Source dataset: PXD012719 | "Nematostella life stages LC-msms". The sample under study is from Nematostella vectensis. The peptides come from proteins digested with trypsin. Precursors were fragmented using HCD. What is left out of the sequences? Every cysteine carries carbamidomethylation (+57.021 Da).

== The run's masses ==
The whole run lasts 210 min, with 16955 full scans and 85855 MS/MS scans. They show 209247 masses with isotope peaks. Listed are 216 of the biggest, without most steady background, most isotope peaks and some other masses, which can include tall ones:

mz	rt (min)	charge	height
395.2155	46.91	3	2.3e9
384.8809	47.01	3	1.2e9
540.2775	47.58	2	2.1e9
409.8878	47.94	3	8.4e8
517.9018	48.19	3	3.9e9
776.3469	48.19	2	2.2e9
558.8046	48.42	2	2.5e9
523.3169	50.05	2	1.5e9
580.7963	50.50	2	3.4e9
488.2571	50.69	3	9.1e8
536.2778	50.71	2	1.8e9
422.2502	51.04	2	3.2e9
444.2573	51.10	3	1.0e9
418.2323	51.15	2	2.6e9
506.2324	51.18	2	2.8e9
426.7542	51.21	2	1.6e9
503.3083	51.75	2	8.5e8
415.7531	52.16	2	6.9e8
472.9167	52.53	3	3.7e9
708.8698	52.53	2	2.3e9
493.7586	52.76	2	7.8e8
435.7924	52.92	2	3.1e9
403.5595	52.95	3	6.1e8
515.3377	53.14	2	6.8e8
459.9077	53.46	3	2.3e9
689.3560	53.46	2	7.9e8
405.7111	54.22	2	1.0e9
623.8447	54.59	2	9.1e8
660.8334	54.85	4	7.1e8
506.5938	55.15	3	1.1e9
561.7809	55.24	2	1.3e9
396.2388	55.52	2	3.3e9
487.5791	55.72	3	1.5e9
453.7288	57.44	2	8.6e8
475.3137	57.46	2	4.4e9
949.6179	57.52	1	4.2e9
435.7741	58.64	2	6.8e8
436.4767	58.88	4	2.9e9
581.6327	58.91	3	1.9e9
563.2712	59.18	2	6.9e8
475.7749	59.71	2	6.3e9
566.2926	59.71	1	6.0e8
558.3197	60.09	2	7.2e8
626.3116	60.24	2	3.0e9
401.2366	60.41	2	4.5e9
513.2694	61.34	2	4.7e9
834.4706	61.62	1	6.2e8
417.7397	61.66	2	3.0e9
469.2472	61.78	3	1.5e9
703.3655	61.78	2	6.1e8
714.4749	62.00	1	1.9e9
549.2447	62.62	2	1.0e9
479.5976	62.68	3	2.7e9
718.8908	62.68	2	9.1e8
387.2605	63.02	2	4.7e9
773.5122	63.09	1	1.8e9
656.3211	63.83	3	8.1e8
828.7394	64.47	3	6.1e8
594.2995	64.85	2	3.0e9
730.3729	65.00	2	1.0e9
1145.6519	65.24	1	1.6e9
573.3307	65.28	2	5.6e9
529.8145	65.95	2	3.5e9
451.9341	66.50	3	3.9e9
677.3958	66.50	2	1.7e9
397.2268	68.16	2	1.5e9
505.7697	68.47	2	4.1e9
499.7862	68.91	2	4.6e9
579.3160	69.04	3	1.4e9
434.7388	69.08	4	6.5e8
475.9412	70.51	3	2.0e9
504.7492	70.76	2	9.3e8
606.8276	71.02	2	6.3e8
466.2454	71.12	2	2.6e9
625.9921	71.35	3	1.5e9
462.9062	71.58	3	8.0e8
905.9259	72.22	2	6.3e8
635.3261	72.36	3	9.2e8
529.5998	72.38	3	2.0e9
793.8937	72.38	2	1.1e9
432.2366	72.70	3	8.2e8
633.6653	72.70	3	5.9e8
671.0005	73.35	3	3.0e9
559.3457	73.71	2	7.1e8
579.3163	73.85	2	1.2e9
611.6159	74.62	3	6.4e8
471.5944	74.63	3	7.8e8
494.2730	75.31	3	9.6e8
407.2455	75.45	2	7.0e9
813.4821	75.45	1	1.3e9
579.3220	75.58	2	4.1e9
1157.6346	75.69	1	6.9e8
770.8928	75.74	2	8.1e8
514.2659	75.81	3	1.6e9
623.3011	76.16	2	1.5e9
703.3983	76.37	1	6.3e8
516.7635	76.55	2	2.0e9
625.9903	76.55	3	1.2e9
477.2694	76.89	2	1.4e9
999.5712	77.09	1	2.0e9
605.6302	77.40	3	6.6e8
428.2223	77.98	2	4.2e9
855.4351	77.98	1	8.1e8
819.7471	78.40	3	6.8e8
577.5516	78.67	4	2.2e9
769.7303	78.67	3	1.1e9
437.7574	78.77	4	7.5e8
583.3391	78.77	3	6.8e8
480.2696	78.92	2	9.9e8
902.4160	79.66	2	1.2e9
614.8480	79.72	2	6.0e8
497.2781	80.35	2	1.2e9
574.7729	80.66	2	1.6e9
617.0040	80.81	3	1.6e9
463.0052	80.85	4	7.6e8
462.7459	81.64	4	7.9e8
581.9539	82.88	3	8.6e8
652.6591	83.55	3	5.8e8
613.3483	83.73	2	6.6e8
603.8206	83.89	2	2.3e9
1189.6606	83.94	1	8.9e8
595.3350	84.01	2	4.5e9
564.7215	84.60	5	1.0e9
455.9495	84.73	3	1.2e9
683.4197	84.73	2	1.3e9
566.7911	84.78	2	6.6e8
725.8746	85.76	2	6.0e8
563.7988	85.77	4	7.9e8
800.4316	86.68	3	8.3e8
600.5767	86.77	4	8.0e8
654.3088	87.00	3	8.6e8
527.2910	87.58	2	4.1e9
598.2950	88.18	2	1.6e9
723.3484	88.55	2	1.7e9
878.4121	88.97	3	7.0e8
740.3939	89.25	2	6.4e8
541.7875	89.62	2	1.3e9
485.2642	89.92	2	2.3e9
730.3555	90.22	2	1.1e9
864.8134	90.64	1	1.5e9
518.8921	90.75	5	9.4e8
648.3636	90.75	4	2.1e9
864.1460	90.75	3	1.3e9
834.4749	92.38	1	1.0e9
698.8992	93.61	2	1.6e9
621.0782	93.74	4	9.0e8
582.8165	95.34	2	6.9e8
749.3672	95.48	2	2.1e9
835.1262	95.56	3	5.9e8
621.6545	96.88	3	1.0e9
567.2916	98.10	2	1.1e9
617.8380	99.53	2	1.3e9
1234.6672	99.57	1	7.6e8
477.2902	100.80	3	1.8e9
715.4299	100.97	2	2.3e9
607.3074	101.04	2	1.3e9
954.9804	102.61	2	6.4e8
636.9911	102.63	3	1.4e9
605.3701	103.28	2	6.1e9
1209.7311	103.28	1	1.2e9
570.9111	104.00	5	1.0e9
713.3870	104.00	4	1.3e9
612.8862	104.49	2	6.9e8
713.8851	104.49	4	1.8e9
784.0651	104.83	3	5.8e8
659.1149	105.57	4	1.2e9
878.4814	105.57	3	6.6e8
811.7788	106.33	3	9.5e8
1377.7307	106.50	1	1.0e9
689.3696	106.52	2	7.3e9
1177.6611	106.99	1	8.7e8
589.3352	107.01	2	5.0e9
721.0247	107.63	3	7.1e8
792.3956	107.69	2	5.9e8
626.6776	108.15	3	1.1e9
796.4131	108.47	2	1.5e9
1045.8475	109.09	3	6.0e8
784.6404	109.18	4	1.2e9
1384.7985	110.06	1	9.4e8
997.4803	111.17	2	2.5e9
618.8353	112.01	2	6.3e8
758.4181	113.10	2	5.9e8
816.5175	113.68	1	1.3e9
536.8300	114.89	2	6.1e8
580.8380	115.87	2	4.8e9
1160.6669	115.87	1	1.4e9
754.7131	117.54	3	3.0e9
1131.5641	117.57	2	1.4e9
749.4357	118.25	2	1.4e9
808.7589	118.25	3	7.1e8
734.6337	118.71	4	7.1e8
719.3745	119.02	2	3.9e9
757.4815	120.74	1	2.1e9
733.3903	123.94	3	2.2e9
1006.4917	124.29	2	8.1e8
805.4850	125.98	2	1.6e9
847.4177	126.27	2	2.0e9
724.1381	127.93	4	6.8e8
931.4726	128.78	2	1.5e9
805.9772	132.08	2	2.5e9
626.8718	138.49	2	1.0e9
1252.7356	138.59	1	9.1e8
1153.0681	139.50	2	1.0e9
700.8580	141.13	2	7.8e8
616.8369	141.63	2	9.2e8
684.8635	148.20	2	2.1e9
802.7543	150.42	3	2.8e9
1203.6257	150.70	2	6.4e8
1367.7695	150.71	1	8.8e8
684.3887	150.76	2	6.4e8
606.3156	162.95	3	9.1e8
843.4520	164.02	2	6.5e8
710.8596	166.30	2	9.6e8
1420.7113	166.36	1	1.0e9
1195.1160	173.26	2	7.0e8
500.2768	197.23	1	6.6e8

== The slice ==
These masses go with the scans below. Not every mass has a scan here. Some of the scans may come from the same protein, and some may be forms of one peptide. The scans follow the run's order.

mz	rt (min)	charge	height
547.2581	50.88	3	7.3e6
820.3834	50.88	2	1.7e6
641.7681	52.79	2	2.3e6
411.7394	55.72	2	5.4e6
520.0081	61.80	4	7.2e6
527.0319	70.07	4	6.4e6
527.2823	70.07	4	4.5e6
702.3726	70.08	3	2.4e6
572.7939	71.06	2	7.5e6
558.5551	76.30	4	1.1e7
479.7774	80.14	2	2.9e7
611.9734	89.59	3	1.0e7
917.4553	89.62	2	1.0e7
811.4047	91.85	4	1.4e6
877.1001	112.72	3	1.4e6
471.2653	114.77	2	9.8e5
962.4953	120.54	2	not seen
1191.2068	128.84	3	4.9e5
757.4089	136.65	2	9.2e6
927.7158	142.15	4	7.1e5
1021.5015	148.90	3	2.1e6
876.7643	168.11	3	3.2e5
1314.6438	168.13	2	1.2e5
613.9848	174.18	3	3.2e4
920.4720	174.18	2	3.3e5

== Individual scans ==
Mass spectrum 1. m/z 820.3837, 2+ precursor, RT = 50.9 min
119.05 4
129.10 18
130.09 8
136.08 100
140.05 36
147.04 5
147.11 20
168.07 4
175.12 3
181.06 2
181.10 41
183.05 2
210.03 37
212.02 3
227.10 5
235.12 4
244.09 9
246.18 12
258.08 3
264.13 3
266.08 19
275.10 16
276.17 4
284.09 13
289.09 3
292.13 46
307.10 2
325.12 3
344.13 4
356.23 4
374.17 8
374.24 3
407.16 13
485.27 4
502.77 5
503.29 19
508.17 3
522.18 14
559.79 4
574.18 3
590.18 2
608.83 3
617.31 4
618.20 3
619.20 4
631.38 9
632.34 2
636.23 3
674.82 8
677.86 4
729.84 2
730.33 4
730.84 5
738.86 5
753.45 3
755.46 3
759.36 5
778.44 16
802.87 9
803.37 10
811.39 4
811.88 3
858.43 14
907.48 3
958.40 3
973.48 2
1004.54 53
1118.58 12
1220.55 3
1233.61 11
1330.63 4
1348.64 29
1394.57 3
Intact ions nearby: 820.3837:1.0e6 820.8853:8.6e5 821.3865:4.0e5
Interpretation: YQDDNPEFKEQVK, confident, 99%
Source protein: C2 domain-containing protein (NEMVEDRAFT_v1g98802, A7RZG6)
Ions assigned: 147.11 y1 | 246.18 y2 | 374.24 y3 | 503.29 y4 | 631.38 y5 | 778.44 y6 | 907.48 y7 | 1004.54 y8 | 502.77 y8 2+ | 1118.58 y9 | 559.79 y9 2+ | 1233.61 y10 | 617.31 y10 2+ | 1348.64 y11 | 674.82 y11 2+ | 738.86 y12 2+ | 292.13 b2 | 407.16 b3 | 522.18 b4 | 636.23 b5 | 1394.57 b11 | 129.10 y1-H2O | 130.09 y1-NH3 | 356.23 y3-H2O | 485.27 y4-H2O | 1330.63 y11-H2O | 729.84 y12-H2O 2+ | 730.33 y12-NH3 2+ | 275.10 b2-NH3 | 619.20 b5-NH3 | 264.13 a2 | 811.88 p-NH3 2+ | 227.10 PE internal | 244.09 QD internal | 276.17 FK internal | 374.17 PEF internal | 759.36 PEFKEQ internal | 136.08 Y immonium

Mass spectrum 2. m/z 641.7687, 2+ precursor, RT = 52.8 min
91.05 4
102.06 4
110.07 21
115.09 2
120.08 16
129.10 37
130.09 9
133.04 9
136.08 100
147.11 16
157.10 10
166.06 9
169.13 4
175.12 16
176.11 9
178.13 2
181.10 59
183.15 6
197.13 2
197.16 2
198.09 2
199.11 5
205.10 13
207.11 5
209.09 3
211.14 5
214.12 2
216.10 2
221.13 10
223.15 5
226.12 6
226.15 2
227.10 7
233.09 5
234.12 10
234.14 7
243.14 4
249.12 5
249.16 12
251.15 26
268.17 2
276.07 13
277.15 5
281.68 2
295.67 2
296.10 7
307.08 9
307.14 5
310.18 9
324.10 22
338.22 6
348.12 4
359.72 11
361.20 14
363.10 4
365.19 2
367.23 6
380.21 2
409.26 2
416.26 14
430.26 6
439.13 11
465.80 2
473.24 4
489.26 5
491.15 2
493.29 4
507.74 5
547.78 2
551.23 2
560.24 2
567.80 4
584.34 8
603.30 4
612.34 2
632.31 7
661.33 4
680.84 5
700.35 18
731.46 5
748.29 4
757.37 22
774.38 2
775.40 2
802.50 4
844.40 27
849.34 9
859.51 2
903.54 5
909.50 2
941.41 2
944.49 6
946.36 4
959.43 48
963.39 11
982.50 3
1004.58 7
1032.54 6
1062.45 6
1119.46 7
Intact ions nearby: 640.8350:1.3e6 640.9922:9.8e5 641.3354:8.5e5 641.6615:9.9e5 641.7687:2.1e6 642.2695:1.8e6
Interpretation: YCDSGPNQWR, confident, 99%
Source protein: C2 domain-containing protein (NEMVEDRAFT_v1g98802, A7RZG6)
Ions assigned: 175.12 y1 | 361.20 y2 | 489.26 y3 | 603.30 y4 | 700.35 y5 | 757.37 y6 | 844.40 y7 | 959.43 y8 | 1119.46 y9 | 560.24 y9 2+ | 324.10 b2 | 439.13 b3 | 941.41 y8-H2O | 551.23 y9-H2O 2+ | 296.10 a2 | 363.10 CDS internal | 133.04 C(cam) immonium | 136.08 Y immonium

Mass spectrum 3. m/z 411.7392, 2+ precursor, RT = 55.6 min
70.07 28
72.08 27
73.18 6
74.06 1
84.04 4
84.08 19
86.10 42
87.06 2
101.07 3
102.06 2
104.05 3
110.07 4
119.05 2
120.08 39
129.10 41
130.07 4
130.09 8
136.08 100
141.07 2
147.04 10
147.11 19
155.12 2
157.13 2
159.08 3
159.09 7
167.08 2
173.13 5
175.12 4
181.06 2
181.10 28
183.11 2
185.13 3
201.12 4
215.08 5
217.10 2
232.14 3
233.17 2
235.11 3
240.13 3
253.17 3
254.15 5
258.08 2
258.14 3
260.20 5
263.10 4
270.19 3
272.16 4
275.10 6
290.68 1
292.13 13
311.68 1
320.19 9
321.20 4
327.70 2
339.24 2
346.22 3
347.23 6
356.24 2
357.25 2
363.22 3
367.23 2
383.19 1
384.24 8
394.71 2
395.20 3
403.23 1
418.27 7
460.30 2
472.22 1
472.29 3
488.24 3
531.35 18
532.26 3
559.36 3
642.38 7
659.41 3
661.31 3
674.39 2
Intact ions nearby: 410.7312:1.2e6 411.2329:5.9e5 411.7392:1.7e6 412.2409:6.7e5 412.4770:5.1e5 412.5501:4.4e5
Interpretation: YQLASIK, confident, 99%
Source protein: C2 domain-containing protein (NEMVEDRAFT_v1g98802, A7RZG6)
Ions assigned: 147.11 y1 | 260.20 y2 | 347.23 y3 | 418.27 y4 | 531.35 y5 | 659.41 y6 | 292.13 b2 | 129.10 y1-H2O | 130.09 y1-NH3 | 201.12 y4-NH3 2+ | 642.38 y6-NH3 | 321.20 y6-H2O 2+ | 275.10 b2-NH3 | 403.23 p-NH3 2+ | 141.07 AS-H2O internal | 157.13 LA-CO internal | 159.08 AS internal | 185.13 LA internal | 254.15 LAS-H2O internal | 272.16 LAS internal | 84.04 Q-NH3 immonium | 84.08 K-NH3 immonium | 86.10 L/I immonium | 101.07 Q immonium | 136.08 Y immonium

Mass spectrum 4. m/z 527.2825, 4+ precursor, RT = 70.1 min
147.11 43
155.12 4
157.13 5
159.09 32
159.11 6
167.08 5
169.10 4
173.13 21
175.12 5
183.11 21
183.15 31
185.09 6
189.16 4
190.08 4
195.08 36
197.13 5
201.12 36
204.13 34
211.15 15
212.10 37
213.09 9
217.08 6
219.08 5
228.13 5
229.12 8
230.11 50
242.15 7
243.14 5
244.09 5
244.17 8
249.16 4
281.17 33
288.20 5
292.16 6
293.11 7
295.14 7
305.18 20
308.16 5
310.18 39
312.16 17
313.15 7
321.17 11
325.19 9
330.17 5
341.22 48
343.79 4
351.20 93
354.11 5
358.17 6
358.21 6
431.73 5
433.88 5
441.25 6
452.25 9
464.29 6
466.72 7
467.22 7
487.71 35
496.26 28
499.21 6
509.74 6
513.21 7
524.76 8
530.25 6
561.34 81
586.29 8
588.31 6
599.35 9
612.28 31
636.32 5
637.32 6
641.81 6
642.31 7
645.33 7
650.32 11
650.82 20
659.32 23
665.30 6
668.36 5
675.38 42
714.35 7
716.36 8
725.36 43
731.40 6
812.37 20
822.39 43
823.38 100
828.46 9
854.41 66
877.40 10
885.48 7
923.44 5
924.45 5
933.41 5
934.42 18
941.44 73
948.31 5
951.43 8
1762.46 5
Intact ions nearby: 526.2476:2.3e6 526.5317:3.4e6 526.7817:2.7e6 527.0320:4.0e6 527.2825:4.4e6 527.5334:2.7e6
Interpretation: LDNKDQYKPNTLNPIFGK picked at isotope +1, confident, 99%
Source protein: C2 domain-containing protein (NEMVEDRAFT_v1g98802, A7RZG6)
Ions assigned: 147.11 y1 | 204.13 y2 | 351.20 y3 | 464.29 y4 | 561.34 y5 | 281.17 y5 2+ | 675.38 y6 | 588.31 y15 3+ | 229.12 b2 | 586.29 b5 | 714.35 b6 | 877.40 b7 | 659.32 b11 2+ | 650.32 b11-H2O 2+ | 650.82 b11-NH3 2+ | 201.12 a2 | 295.14 PNT-H2O internal | 313.15 PNT internal | 325.19 LNP internal | 358.17 DNK internal | 358.21 PIF internal | 441.25 KPNT internal

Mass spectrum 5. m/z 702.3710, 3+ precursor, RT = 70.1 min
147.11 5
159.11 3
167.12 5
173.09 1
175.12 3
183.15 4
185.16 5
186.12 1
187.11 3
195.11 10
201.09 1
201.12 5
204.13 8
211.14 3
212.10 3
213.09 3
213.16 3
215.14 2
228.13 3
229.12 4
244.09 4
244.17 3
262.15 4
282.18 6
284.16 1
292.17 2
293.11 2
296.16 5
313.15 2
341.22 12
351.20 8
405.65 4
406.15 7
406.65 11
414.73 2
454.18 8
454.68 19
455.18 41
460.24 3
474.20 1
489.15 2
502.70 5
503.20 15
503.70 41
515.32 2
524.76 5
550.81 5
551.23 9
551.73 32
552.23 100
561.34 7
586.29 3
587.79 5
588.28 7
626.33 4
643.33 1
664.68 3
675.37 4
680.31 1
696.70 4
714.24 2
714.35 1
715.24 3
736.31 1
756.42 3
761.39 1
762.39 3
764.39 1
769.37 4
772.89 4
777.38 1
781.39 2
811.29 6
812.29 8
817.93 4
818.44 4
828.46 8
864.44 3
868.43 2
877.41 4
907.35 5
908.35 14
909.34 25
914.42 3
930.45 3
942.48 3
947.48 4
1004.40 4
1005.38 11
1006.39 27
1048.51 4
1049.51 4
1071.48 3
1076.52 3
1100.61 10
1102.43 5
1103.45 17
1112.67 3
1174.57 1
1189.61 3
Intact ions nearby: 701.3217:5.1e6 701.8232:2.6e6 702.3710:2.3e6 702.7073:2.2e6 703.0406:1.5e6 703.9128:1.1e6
Interpretation: LDNKDQYKPNTLNPIFGK, fairly confident, 90%
Source protein: C2 domain-containing protein (NEMVEDRAFT_v1g98802, A7RZG6)
Ions assigned: 147.11 y1 | 204.13 y2 | 351.20 y3 | 561.34 y5 | 1100.61 y10 | 550.81 y10 2+ | 817.93 y14 2+ | 626.33 y16 3+ | 664.68 y17 3+ | 229.12 b2 | 714.35 b6 | 877.41 b7 | 772.89 b13 2+ | 186.12 y2-H2O | 187.11 y2-NH3 | 201.12 a2 | 696.70 p-NH3 3+

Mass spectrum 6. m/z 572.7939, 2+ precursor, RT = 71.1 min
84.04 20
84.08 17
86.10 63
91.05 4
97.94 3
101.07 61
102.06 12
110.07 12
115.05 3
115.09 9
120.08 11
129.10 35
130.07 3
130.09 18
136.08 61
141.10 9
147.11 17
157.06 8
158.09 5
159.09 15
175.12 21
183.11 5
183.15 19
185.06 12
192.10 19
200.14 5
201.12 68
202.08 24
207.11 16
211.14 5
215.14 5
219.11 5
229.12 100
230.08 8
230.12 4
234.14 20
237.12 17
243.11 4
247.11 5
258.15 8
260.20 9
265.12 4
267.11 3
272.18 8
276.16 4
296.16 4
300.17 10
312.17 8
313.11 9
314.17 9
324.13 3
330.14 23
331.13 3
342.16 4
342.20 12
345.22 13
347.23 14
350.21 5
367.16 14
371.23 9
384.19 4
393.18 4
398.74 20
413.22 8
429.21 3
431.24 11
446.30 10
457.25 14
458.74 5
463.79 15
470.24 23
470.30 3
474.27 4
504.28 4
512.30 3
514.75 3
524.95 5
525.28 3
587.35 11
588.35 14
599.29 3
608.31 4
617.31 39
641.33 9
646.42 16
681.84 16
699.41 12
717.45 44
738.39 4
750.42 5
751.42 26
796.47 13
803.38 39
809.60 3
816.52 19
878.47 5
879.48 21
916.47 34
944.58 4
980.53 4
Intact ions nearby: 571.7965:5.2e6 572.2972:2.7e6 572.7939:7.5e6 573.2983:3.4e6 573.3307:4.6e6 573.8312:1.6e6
Interpretation: VELWFGHEK, confident, 99%
Source protein: C2 domain-containing protein (NEMVEDRAFT_v1g98802, A7RZG6)
Ions assigned: 147.11 y1 | 276.16 y2 | 413.22 y3 | 470.24 y4 | 617.31 y5 | 803.38 y6 | 916.47 y7 | 458.74 y7 2+ | 229.12 b2 | 342.20 b3 | 129.10 y1-H2O | 130.09 y1-NH3 | 258.15 y2-H2O | 599.29 y5-H2O | 514.75 y8-NH3 2+ | 201.12 a2 | 324.13 GHE internal | 342.16 FGH internal | 429.21 ELW internal | 84.04 E-H2O immonium | 84.08 K-NH3 immonium | 86.10 L/I immonium | 102.06 E immonium | 110.07 H immonium | 120.08 F immonium | 159.09 W immonium

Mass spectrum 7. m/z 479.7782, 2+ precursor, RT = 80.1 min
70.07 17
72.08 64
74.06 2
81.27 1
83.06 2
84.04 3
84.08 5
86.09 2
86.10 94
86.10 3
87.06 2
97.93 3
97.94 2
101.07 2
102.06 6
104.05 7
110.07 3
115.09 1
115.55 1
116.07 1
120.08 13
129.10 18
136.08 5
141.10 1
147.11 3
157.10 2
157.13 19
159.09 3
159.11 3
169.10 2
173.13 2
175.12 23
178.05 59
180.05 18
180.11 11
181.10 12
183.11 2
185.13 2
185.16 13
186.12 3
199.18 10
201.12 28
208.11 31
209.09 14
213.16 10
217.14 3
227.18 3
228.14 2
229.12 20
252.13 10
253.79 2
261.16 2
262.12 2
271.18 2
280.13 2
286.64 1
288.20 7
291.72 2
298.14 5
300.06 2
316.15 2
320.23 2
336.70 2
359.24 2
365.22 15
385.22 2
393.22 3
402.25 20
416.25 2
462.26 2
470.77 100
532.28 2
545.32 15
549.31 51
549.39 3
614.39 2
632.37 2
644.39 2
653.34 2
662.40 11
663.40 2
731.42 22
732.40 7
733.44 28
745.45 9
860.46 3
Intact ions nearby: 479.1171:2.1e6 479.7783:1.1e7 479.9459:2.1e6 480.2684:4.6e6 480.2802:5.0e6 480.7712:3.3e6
Interpretation: QPALFNLR, confident, 99%
Source protein: C2 domain-containing protein (NEMVEDRAFT_v1g98802, A7RZG6)
Ions assigned: 175.12 y1 | 288.20 y2 | 402.25 y3 | 549.31 y4 | 662.40 y5 | 733.44 y6 | 271.18 y2-NH3 | 385.22 y3-NH3 | 208.11 b2-H2O | 209.09 b2-NH3 | 280.13 b3-NH3 | 393.22 b4-NH3 | 653.34 b6-H2O | 101.07 a1 | 470.77 p-H2O 2+ | 141.10 PA-CO internal | 157.13 AL-CO internal | 169.10 PA internal | 185.13 AL internal | 262.12 FN internal | 70.07 P immonium | 84.04 Q-NH3 immonium | 86.10 L/I immonium | 87.06 N immonium | 120.08 F immonium
Probable co-eluting peptide: VESVWALR (2+, m/z 480.27): 229.12 b2 | 316.15 b3 | 359.24 y3 | 545.32 y4 | 644.39 y5 | 731.42 y6 | 860.46 y7

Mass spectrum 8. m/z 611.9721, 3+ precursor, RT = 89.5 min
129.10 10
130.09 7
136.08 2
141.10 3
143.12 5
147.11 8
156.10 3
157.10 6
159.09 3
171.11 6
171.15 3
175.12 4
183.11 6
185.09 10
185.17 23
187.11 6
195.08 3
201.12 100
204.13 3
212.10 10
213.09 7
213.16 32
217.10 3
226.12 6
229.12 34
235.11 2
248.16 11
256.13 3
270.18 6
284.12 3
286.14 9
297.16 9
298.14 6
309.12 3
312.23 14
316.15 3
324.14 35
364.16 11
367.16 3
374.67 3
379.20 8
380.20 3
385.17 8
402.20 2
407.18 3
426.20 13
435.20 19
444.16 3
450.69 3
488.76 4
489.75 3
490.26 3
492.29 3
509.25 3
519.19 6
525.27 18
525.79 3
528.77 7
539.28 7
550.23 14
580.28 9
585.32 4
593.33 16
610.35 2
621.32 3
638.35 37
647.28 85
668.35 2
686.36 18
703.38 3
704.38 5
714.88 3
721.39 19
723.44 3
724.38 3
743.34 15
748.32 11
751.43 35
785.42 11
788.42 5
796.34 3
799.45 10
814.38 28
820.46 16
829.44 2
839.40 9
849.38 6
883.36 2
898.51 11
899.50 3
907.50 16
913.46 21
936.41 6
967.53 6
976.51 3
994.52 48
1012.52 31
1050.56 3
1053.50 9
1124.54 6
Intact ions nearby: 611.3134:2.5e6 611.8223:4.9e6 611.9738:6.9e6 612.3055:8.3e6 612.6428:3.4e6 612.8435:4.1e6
Interpretation: IPAQEVLFSTTPDACGK, confident, 99%
Source protein: C2 domain-containing protein (NEMVEDRAFT_v1g98802, A7RZG6)
Ions assigned: 147.11 y1 | 204.13 y2 | 364.16 y3 | 435.20 y4 | 550.23 y5 | 647.28 y6 | 324.14 y6 2+ | 748.32 y7 | 374.67 y7 2+ | 849.38 y8 | 936.41 y9 | 539.28 b5 | 638.35 b6 | 751.43 b7 | 898.51 b8 | 129.10 y1-H2O | 130.09 y1-NH3 | 187.11 y2-NH3 | 621.32 b6-NH3 | 967.53 b9-H2O | 610.35 a6 | 723.44 a7 | 284.12 PDA internal | 297.16 PAQ internal | 385.17 TPDA internal | 426.20 PAQE internal | 444.16 PDAC internal | 525.27 PAQEV internal
Probable co-eluting peptide: VIVVAYANYGR (2+, m/z 612.84): 175.12 y1 | 213.16 b2 | 312.23 b3 | 509.25 y4 | 580.28 y5 | 743.34 y6 | 814.38 y7 | 913.46 y8 | 1012.52 y9 | 1050.56 b10

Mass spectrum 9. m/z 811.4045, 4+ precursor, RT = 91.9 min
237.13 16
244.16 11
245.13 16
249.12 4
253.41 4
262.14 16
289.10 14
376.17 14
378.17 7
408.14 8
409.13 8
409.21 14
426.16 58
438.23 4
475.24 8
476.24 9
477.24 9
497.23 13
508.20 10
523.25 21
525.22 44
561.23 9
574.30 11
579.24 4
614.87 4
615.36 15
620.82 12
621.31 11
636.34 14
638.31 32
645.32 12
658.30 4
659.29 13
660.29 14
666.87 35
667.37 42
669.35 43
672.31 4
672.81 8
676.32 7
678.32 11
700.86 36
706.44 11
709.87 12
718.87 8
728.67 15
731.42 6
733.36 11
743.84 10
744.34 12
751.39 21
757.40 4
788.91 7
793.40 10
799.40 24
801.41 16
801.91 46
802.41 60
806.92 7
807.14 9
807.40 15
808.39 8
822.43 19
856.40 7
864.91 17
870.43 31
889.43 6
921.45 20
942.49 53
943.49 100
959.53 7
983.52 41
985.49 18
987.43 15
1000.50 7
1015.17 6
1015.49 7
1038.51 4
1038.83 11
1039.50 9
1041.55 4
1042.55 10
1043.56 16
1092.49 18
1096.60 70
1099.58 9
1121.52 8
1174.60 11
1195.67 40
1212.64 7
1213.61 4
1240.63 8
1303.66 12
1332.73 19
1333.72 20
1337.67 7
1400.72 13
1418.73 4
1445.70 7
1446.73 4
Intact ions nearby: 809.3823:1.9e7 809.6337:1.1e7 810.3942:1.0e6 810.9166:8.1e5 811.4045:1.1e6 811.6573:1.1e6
Interpretation: not identified

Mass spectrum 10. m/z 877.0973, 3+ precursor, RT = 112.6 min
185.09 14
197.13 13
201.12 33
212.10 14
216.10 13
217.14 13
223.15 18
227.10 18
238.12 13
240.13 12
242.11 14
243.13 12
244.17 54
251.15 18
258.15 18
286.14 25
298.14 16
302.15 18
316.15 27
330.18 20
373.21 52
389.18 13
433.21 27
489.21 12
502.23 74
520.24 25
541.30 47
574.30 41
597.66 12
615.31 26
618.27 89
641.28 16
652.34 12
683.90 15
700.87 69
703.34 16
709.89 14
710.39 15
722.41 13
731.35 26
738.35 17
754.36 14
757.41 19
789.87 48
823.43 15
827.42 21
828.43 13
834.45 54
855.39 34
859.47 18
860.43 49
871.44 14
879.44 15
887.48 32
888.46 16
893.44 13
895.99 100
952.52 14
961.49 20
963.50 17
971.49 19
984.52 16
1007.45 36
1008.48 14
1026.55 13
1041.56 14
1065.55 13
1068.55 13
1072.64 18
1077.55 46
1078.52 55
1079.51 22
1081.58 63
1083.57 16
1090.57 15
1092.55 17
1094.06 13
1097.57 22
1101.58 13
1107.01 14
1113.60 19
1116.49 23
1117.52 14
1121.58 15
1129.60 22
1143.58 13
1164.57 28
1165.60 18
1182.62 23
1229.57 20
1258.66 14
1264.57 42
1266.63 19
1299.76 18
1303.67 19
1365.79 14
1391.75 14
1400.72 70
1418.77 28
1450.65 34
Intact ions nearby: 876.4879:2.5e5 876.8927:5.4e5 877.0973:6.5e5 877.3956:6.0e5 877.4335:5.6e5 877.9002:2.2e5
Interpretation: PGFSSPDGELELPPDKFIEPSGWK, fairly confident, 90%
Source protein: C2 domain-containing protein (NEMVEDRAFT_v1g98802, A7RZG6)
Ions assigned: 574.30 y5 | 703.34 y6 | 963.50 y8 | 1303.67 y11 | 652.34 y11 2+ | 1400.72 y12 | 700.87 y12 2+ | 757.41 y13 2+ | 971.49 y17 2+ | 1077.55 y19 2+ | 1164.57 y21 2+ | 1266.63 y23 2+ | 302.15 b3 | 389.18 b4 | 1116.49 b11 | 1229.57 b12 | 1068.55 y19-H2O 2+

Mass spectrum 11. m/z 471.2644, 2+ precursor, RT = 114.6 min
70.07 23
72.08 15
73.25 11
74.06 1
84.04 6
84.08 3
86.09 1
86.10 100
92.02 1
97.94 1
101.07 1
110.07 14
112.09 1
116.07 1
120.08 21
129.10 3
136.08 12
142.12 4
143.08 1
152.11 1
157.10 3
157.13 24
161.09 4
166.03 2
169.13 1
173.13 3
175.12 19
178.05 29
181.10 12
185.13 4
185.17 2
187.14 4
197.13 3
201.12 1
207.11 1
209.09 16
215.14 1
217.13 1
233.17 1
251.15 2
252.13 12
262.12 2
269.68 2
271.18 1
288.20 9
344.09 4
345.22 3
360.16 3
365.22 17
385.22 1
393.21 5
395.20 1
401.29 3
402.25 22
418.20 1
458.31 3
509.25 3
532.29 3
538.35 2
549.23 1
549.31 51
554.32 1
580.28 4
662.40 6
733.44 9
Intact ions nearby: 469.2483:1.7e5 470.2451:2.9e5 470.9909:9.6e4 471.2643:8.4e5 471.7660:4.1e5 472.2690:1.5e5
Relative to scan 7, this peptide measures about 17.03 Da lighter. The peaks in common include that scan's y1, y2, y3, y4, y5 and y6.
Interpretation: [Gln->pyro-Glu]-QPALFNLR, confident, 99%
Source protein: C2 domain-containing protein (NEMVEDRAFT_v1g98802, A7RZG6)
Ions assigned: 175.12 y1 | 288.20 y2 | 402.25 y3 | 549.31 y4 | 662.40 y5 | 733.44 y6 | 209.09 b2 | 393.21 b4 | 271.18 y2-NH3 | 385.22 y3-NH3 | 532.29 y4-NH3 | 262.12 b3-H2O | 84.04 a1 | 181.10 a2 | 252.13 a3 | 365.22 a4 | 157.13 AL-CO internal | 185.13 AL internal | 70.07 P immonium | 86.10 L/I immonium | 101.07 Q immonium | 112.09 R-NH3 immonium | 120.08 F immonium

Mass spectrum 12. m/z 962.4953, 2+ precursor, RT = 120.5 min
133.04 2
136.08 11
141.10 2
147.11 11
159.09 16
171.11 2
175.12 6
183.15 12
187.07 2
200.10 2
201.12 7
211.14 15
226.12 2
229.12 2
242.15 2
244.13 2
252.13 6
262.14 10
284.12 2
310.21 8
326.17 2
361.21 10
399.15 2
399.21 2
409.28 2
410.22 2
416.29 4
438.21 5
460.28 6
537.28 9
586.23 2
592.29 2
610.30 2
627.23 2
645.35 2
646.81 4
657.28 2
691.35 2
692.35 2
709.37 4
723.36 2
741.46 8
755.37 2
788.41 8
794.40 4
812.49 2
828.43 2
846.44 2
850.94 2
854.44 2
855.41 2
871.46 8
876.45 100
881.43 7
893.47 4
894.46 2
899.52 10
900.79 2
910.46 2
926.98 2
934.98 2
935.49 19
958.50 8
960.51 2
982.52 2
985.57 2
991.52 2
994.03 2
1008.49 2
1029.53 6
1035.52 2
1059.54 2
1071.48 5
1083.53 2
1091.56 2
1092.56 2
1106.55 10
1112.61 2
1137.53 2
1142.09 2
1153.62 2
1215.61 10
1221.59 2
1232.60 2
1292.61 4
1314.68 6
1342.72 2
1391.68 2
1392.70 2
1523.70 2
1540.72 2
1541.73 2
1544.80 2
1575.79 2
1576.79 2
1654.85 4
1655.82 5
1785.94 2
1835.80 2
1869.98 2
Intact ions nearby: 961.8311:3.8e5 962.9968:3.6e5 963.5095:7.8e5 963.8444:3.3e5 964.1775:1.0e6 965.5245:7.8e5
Interpretation: ATPPGWVWASPQWVVDK, confident, 99%
Source protein: C2 domain-containing protein (NEMVEDRAFT_v1g98802, A7RZG6)
Ions assigned: 147.11 y1 | 262.14 y2 | 361.21 y3 | 460.28 y4 | 871.46 y7 | 958.50 y8 | 1029.53 y9 | 1215.61 y10 | 1314.68 y11 | 1654.85 y14 | 876.45 y15 2+ | 926.98 y16 2+ | 610.30 b6 | 709.37 b7 | 244.13 y2-H2O | 854.44 y7-NH3 | 252.13 b3-H2O | 592.29 b6-H2O | 691.35 b7-H2O | 242.15 a3 | 226.12 PQ internal | 438.21 PPGW internal | 537.28 PPGWV internal | 723.36 PPGWVW internal | 159.09 W immonium

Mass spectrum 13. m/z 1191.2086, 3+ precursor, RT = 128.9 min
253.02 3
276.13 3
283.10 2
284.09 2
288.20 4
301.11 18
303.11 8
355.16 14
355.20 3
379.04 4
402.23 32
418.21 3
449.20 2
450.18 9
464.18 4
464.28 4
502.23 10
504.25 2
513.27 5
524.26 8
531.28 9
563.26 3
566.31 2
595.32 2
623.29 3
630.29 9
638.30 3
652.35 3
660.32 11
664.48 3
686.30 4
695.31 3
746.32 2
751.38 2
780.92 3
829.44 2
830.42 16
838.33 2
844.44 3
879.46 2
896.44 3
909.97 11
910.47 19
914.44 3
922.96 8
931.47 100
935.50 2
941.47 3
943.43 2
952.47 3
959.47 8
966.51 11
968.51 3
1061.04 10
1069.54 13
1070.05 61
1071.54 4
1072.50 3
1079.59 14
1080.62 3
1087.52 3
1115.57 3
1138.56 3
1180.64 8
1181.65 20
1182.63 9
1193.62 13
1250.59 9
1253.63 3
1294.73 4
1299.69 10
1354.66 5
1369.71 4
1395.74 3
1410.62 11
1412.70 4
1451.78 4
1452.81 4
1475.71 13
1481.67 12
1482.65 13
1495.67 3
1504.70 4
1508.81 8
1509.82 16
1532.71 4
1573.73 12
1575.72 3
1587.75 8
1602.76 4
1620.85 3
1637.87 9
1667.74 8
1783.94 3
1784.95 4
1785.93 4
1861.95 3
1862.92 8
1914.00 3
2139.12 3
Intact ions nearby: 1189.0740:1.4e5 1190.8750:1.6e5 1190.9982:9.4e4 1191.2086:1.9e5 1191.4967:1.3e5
Interpretation: NGEYVDLFQQHSIQGWWACYQEGIEEPTGK picked at isotope +2, leaning, 80%
Source protein: C2 domain-containing protein (NEMVEDRAFT_v1g98802, A7RZG6), if the peptide is right
Ions assigned: 402.23 y4 | 531.28 y5 | 660.32 y6 | 830.42 y8 | 959.47 y9 | 1087.52 y10 | 1250.59 y11 | 1410.62 y12 | 1481.67 y13 | 1667.74 y14 | 301.11 b3 | 464.18 b4 | 513.27 y5-H2O | 941.47 y9-H2O | 1495.67 y25-NH3 2+ | 283.10 b3-H2O | 284.09 b3-NH3 | 943.43 b16-NH3 2+ | 449.20 GEYV internal

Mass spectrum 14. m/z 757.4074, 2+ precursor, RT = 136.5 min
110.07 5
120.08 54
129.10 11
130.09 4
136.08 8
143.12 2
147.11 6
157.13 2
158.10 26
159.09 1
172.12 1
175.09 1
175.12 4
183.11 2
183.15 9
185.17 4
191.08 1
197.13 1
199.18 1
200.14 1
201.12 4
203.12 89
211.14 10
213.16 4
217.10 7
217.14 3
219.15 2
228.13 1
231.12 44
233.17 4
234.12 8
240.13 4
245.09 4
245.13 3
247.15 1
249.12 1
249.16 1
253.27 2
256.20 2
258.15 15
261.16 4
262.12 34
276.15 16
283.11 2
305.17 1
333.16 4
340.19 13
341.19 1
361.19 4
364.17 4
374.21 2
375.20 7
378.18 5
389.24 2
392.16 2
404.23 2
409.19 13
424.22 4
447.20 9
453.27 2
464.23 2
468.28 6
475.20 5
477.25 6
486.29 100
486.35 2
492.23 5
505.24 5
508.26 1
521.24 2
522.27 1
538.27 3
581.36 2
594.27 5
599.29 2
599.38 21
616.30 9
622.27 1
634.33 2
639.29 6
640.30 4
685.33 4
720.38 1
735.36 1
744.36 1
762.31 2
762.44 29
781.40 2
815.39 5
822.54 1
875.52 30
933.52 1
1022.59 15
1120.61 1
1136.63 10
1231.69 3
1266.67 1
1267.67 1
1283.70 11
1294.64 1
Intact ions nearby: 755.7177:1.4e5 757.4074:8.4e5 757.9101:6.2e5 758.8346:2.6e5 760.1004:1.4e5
Interpretation: MVFNFLYLPIEK, confident, 99%
Source protein: C2 domain-containing protein (NEMVEDRAFT_v1g98802, A7RZG6)
Ions assigned: 147.11 y1 | 276.15 y2 | 389.24 y3 | 486.29 y4 | 599.38 y5 | 762.44 y6 | 875.52 y7 | 1022.59 y8 | 1136.63 y9 | 1283.70 y10 | 231.12 b2 | 378.18 b3 | 492.23 b4 | 129.10 y1-H2O | 130.09 y1-NH3 | 258.15 y2-H2O | 468.28 y4-H2O | 581.36 y5-H2O | 1266.67 y10-NH3 | 475.20 b4-NH3 | 622.27 b5-NH3 | 735.36 b6-NH3 | 203.12 a2 | 464.23 a4 | 183.15 LP-CO internal | 211.14 LP internal | 219.15 VF-CO internal | 233.17 FL-CO internal | 234.12 FN-CO internal | 247.15 VF internal | 261.16 FL internal | 262.12 FN internal | 340.19 PIE internal | 361.19 VFN internal | 374.21 YLP internal | 375.20 NFL internal | 409.19 FNF internal | 424.22 FLY internal | 453.27 LPIE internal | 508.26 VFNF internal | 522.27 FNFL internal | 538.27 NFLY internal | 120.08 F immonium | 136.08 Y immonium | 1267.67 y10-NH3 13C

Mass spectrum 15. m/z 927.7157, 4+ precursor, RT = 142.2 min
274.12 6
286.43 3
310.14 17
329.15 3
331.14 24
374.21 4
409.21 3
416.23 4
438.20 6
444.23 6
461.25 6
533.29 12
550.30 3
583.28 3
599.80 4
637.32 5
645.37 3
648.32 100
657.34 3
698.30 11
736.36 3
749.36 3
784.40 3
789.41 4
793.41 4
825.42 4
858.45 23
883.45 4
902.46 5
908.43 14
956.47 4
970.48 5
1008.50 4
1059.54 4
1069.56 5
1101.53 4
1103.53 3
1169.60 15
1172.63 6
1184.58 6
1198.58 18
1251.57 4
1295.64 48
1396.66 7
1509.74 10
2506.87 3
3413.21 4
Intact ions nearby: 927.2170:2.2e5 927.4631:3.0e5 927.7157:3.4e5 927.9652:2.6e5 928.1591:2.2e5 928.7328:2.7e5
Interpretation: IYPLPEAEGVDPDLPETVFTNLPPNEPIDCVVR picked at isotope +2, fairly confident, 85%
Source protein: C2 domain-containing protein (NEMVEDRAFT_v1g98802, A7RZG6)
Ions assigned: 533.29 y4 | 858.45 y7 | 1101.53 y9 | 1198.58 y10 | 599.80 y10 2+ | 1295.64 y11 | 374.21 b3 | 970.48 b9 | 1069.56 b10 | 1184.58 b11 | 1396.66 b13 | 1509.74 b14 | 438.20 PPNE internal | 637.32 PLPEAE internal

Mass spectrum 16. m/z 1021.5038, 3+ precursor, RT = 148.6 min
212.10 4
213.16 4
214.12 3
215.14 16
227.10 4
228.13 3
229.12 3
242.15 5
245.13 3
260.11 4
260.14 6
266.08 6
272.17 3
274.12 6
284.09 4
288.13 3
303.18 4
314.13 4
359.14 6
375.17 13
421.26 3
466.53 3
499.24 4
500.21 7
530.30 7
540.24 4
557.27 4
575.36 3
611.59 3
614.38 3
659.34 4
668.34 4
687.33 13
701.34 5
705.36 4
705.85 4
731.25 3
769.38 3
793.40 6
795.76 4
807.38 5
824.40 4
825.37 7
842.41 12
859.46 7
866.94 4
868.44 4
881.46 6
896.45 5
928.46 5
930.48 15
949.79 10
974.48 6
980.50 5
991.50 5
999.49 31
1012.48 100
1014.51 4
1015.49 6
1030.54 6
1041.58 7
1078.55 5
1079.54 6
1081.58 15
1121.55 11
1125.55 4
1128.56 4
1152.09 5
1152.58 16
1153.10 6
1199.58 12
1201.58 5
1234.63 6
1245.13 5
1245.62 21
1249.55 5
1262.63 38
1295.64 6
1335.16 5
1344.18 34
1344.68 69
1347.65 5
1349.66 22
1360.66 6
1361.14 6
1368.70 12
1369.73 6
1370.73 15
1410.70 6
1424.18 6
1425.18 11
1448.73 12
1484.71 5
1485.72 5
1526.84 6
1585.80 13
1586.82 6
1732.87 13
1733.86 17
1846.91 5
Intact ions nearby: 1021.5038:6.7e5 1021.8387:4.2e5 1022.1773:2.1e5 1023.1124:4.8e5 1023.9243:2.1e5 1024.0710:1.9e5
Interpretation: TLCPTWDQTLIFHVDLFDSLENIQR picked at isotope +1, fairly confident, 95%
Source protein: C2 domain-containing protein (NEMVEDRAFT_v1g98802, A7RZG6)
Ions assigned: 303.18 y2 | 530.30 y4 | 659.34 y5 | 859.46 y7 | 974.48 y8 | 1121.55 y9 | 1234.63 y10 | 1349.66 y11 | 1448.73 y12 | 1585.80 y13 | 793.40 y13 2+ | 1732.87 y14 | 866.94 y14 2+ | 1030.54 y17 2+ | 1152.09 y19 2+ | 1245.13 y20 2+ | 1295.64 y21 2+ | 1344.18 y22 2+ | 896.45 y22 3+ | 1424.18 y23 2+ | 949.79 y23 3+ | 215.14 b2 | 375.17 b3 | 807.38 b13 2+ | 1335.16 y22-H2O 2+ | 1015.49 p-NH3 3+ | 359.14 CPT internal | 500.21 PTWD internal | 1245.62 y20 2+ 13C | 1344.68 y22 2+ 13C | 1733.86 y14 13C

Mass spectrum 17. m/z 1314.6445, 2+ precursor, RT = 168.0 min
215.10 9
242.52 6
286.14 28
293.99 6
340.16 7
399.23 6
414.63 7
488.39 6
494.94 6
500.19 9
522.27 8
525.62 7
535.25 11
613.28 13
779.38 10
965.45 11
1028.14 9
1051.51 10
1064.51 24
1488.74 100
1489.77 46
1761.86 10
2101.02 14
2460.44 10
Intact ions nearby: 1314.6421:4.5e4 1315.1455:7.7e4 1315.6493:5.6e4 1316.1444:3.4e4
Interpretation: DVAIEPQNCIPDVIVWMISGSER, fairly confident, 90%
Source protein: C2 domain-containing protein (NEMVEDRAFT_v1g98802, A7RZG6)
Ions assigned: 535.25 y5 | 779.38 y7 | 965.45 y8 | 1064.51 y9 | 1488.74 y13 | 1761.86 y15 | 2101.02 y18 | 215.10 b2 | 286.14 b3 | 399.23 b4 | 340.16 PQN internal | 500.19 PQNC internal | 613.28 PQNCI internal

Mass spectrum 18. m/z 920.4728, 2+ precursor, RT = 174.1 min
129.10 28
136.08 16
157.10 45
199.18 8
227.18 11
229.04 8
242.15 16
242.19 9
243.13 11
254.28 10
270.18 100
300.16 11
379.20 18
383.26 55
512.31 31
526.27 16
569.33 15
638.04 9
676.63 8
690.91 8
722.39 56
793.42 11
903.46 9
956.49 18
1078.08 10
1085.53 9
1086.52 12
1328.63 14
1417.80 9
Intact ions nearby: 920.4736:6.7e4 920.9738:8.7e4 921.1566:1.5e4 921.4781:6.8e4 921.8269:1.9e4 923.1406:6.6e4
Interpretation: [Carbamyl]-LLLEGWEYAPVFTMK, fairly confident, 90%
Source protein: C2 domain-containing protein (NEMVEDRAFT_v1g98802, A7RZG6)
Ions assigned: 379.20 y3 | 526.27 y4 | 722.39 y6 | 793.42 y7 | 956.49 y8 | 1085.53 y9 | 1328.63 y11 | 157.10 b1 | 270.18 b2 | 383.26 b3 | 512.31 b4 | 569.33 b5 | 129.10 a1 | 242.19 a2 | 199.18 LL-CO internal | 227.18 LL internal | 243.13 LE internal | 300.16 LEG internal | 136.08 Y immonium | 1086.52 y9 13C

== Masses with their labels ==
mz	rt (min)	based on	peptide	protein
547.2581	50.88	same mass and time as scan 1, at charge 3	YQDDNPEFKEQVK	C2 domain-containing protein (A7RZG6)
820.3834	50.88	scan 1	YQDDNPEFKEQVK	C2 domain-containing protein (A7RZG6)
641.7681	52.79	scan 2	YCDSGPNQWR	C2 domain-containing protein (A7RZG6)
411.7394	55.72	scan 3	YQLASIK	C2 domain-containing protein (A7RZG6)
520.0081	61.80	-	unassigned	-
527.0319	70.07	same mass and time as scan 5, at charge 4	LDNKDQYKPNTLNPIFGK	C2 domain-containing protein (A7RZG6)
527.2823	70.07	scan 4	LDNKDQYKPNTLNPIFGK picked at isotope +1	C2 domain-containing protein (A7RZG6)
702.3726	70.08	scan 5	LDNKDQYKPNTLNPIFGK	C2 domain-containing protein (A7RZG6)
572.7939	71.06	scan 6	VELWFGHEK	C2 domain-containing protein (A7RZG6)
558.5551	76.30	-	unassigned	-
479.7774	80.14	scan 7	QPALFNLR	C2 domain-containing protein (A7RZG6)
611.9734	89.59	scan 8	IPAQEVLFSTTPDACGK	C2 domain-containing protein (A7RZG6)
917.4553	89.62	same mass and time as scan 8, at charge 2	IPAQEVLFSTTPDACGK	C2 domain-containing protein (A7RZG6)
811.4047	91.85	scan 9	unassigned	-
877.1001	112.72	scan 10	PGFSSPDGELELPPDKFIEPSGWK	C2 domain-containing protein (A7RZG6)
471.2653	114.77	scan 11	[Gln->pyro-Glu]-QPALFNLR	C2 domain-containing protein (A7RZG6)
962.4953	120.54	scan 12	ATPPGWVWASPQWVVDK	C2 domain-containing protein (A7RZG6)
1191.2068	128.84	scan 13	NGEYVDLFQQHSIQGWWACYQEGIEEPTGK picked at isotope +2 (uncertain)	C2 domain-containing protein (A7RZG6), if the peptide is right
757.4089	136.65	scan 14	MVFNFLYLPIEK	C2 domain-containing protein (A7RZG6)
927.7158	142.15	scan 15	IYPLPEAEGVDPDLPETVFTNLPPNEPIDCVVR picked at isotope +2	C2 domain-containing protein (A7RZG6)
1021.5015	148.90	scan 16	TLCPTWDQTLIFHVDLFDSLENIQR picked at isotope +1	C2 domain-containing protein (A7RZG6)
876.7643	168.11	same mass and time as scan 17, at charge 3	DVAIEPQNCIPDVIVWMISGSER	C2 domain-containing protein (A7RZG6)
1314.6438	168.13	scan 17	DVAIEPQNCIPDVIVWMISGSER	C2 domain-containing protein (A7RZG6)
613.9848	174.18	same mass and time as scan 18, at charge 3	[Carbamyl]-LLLEGWEYAPVFTMK	C2 domain-containing protein (A7RZG6)
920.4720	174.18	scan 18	[Carbamyl]-LLLEGWEYAPVFTMK	C2 domain-containing protein (A7RZG6)

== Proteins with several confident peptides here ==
- Scans 1, 2, 3, 4, 5, 6, 7, 8, 10, 11, 12, 14, 15, 16, 17 and 18: 14 peptides of C2 domain-containing protein (NEMVEDRAFT_v1g98802, A7RZG6). These scans cover residues 164-171, 223-235, 569-591, 597-613, 645-653, 693-716, 779-795, 850-864, 974-998, 1134-1140, 1331-1363, 1394-1411, 1466-1475 and 1659-1670 of its 1854 residues. Scan 13 may belong here too.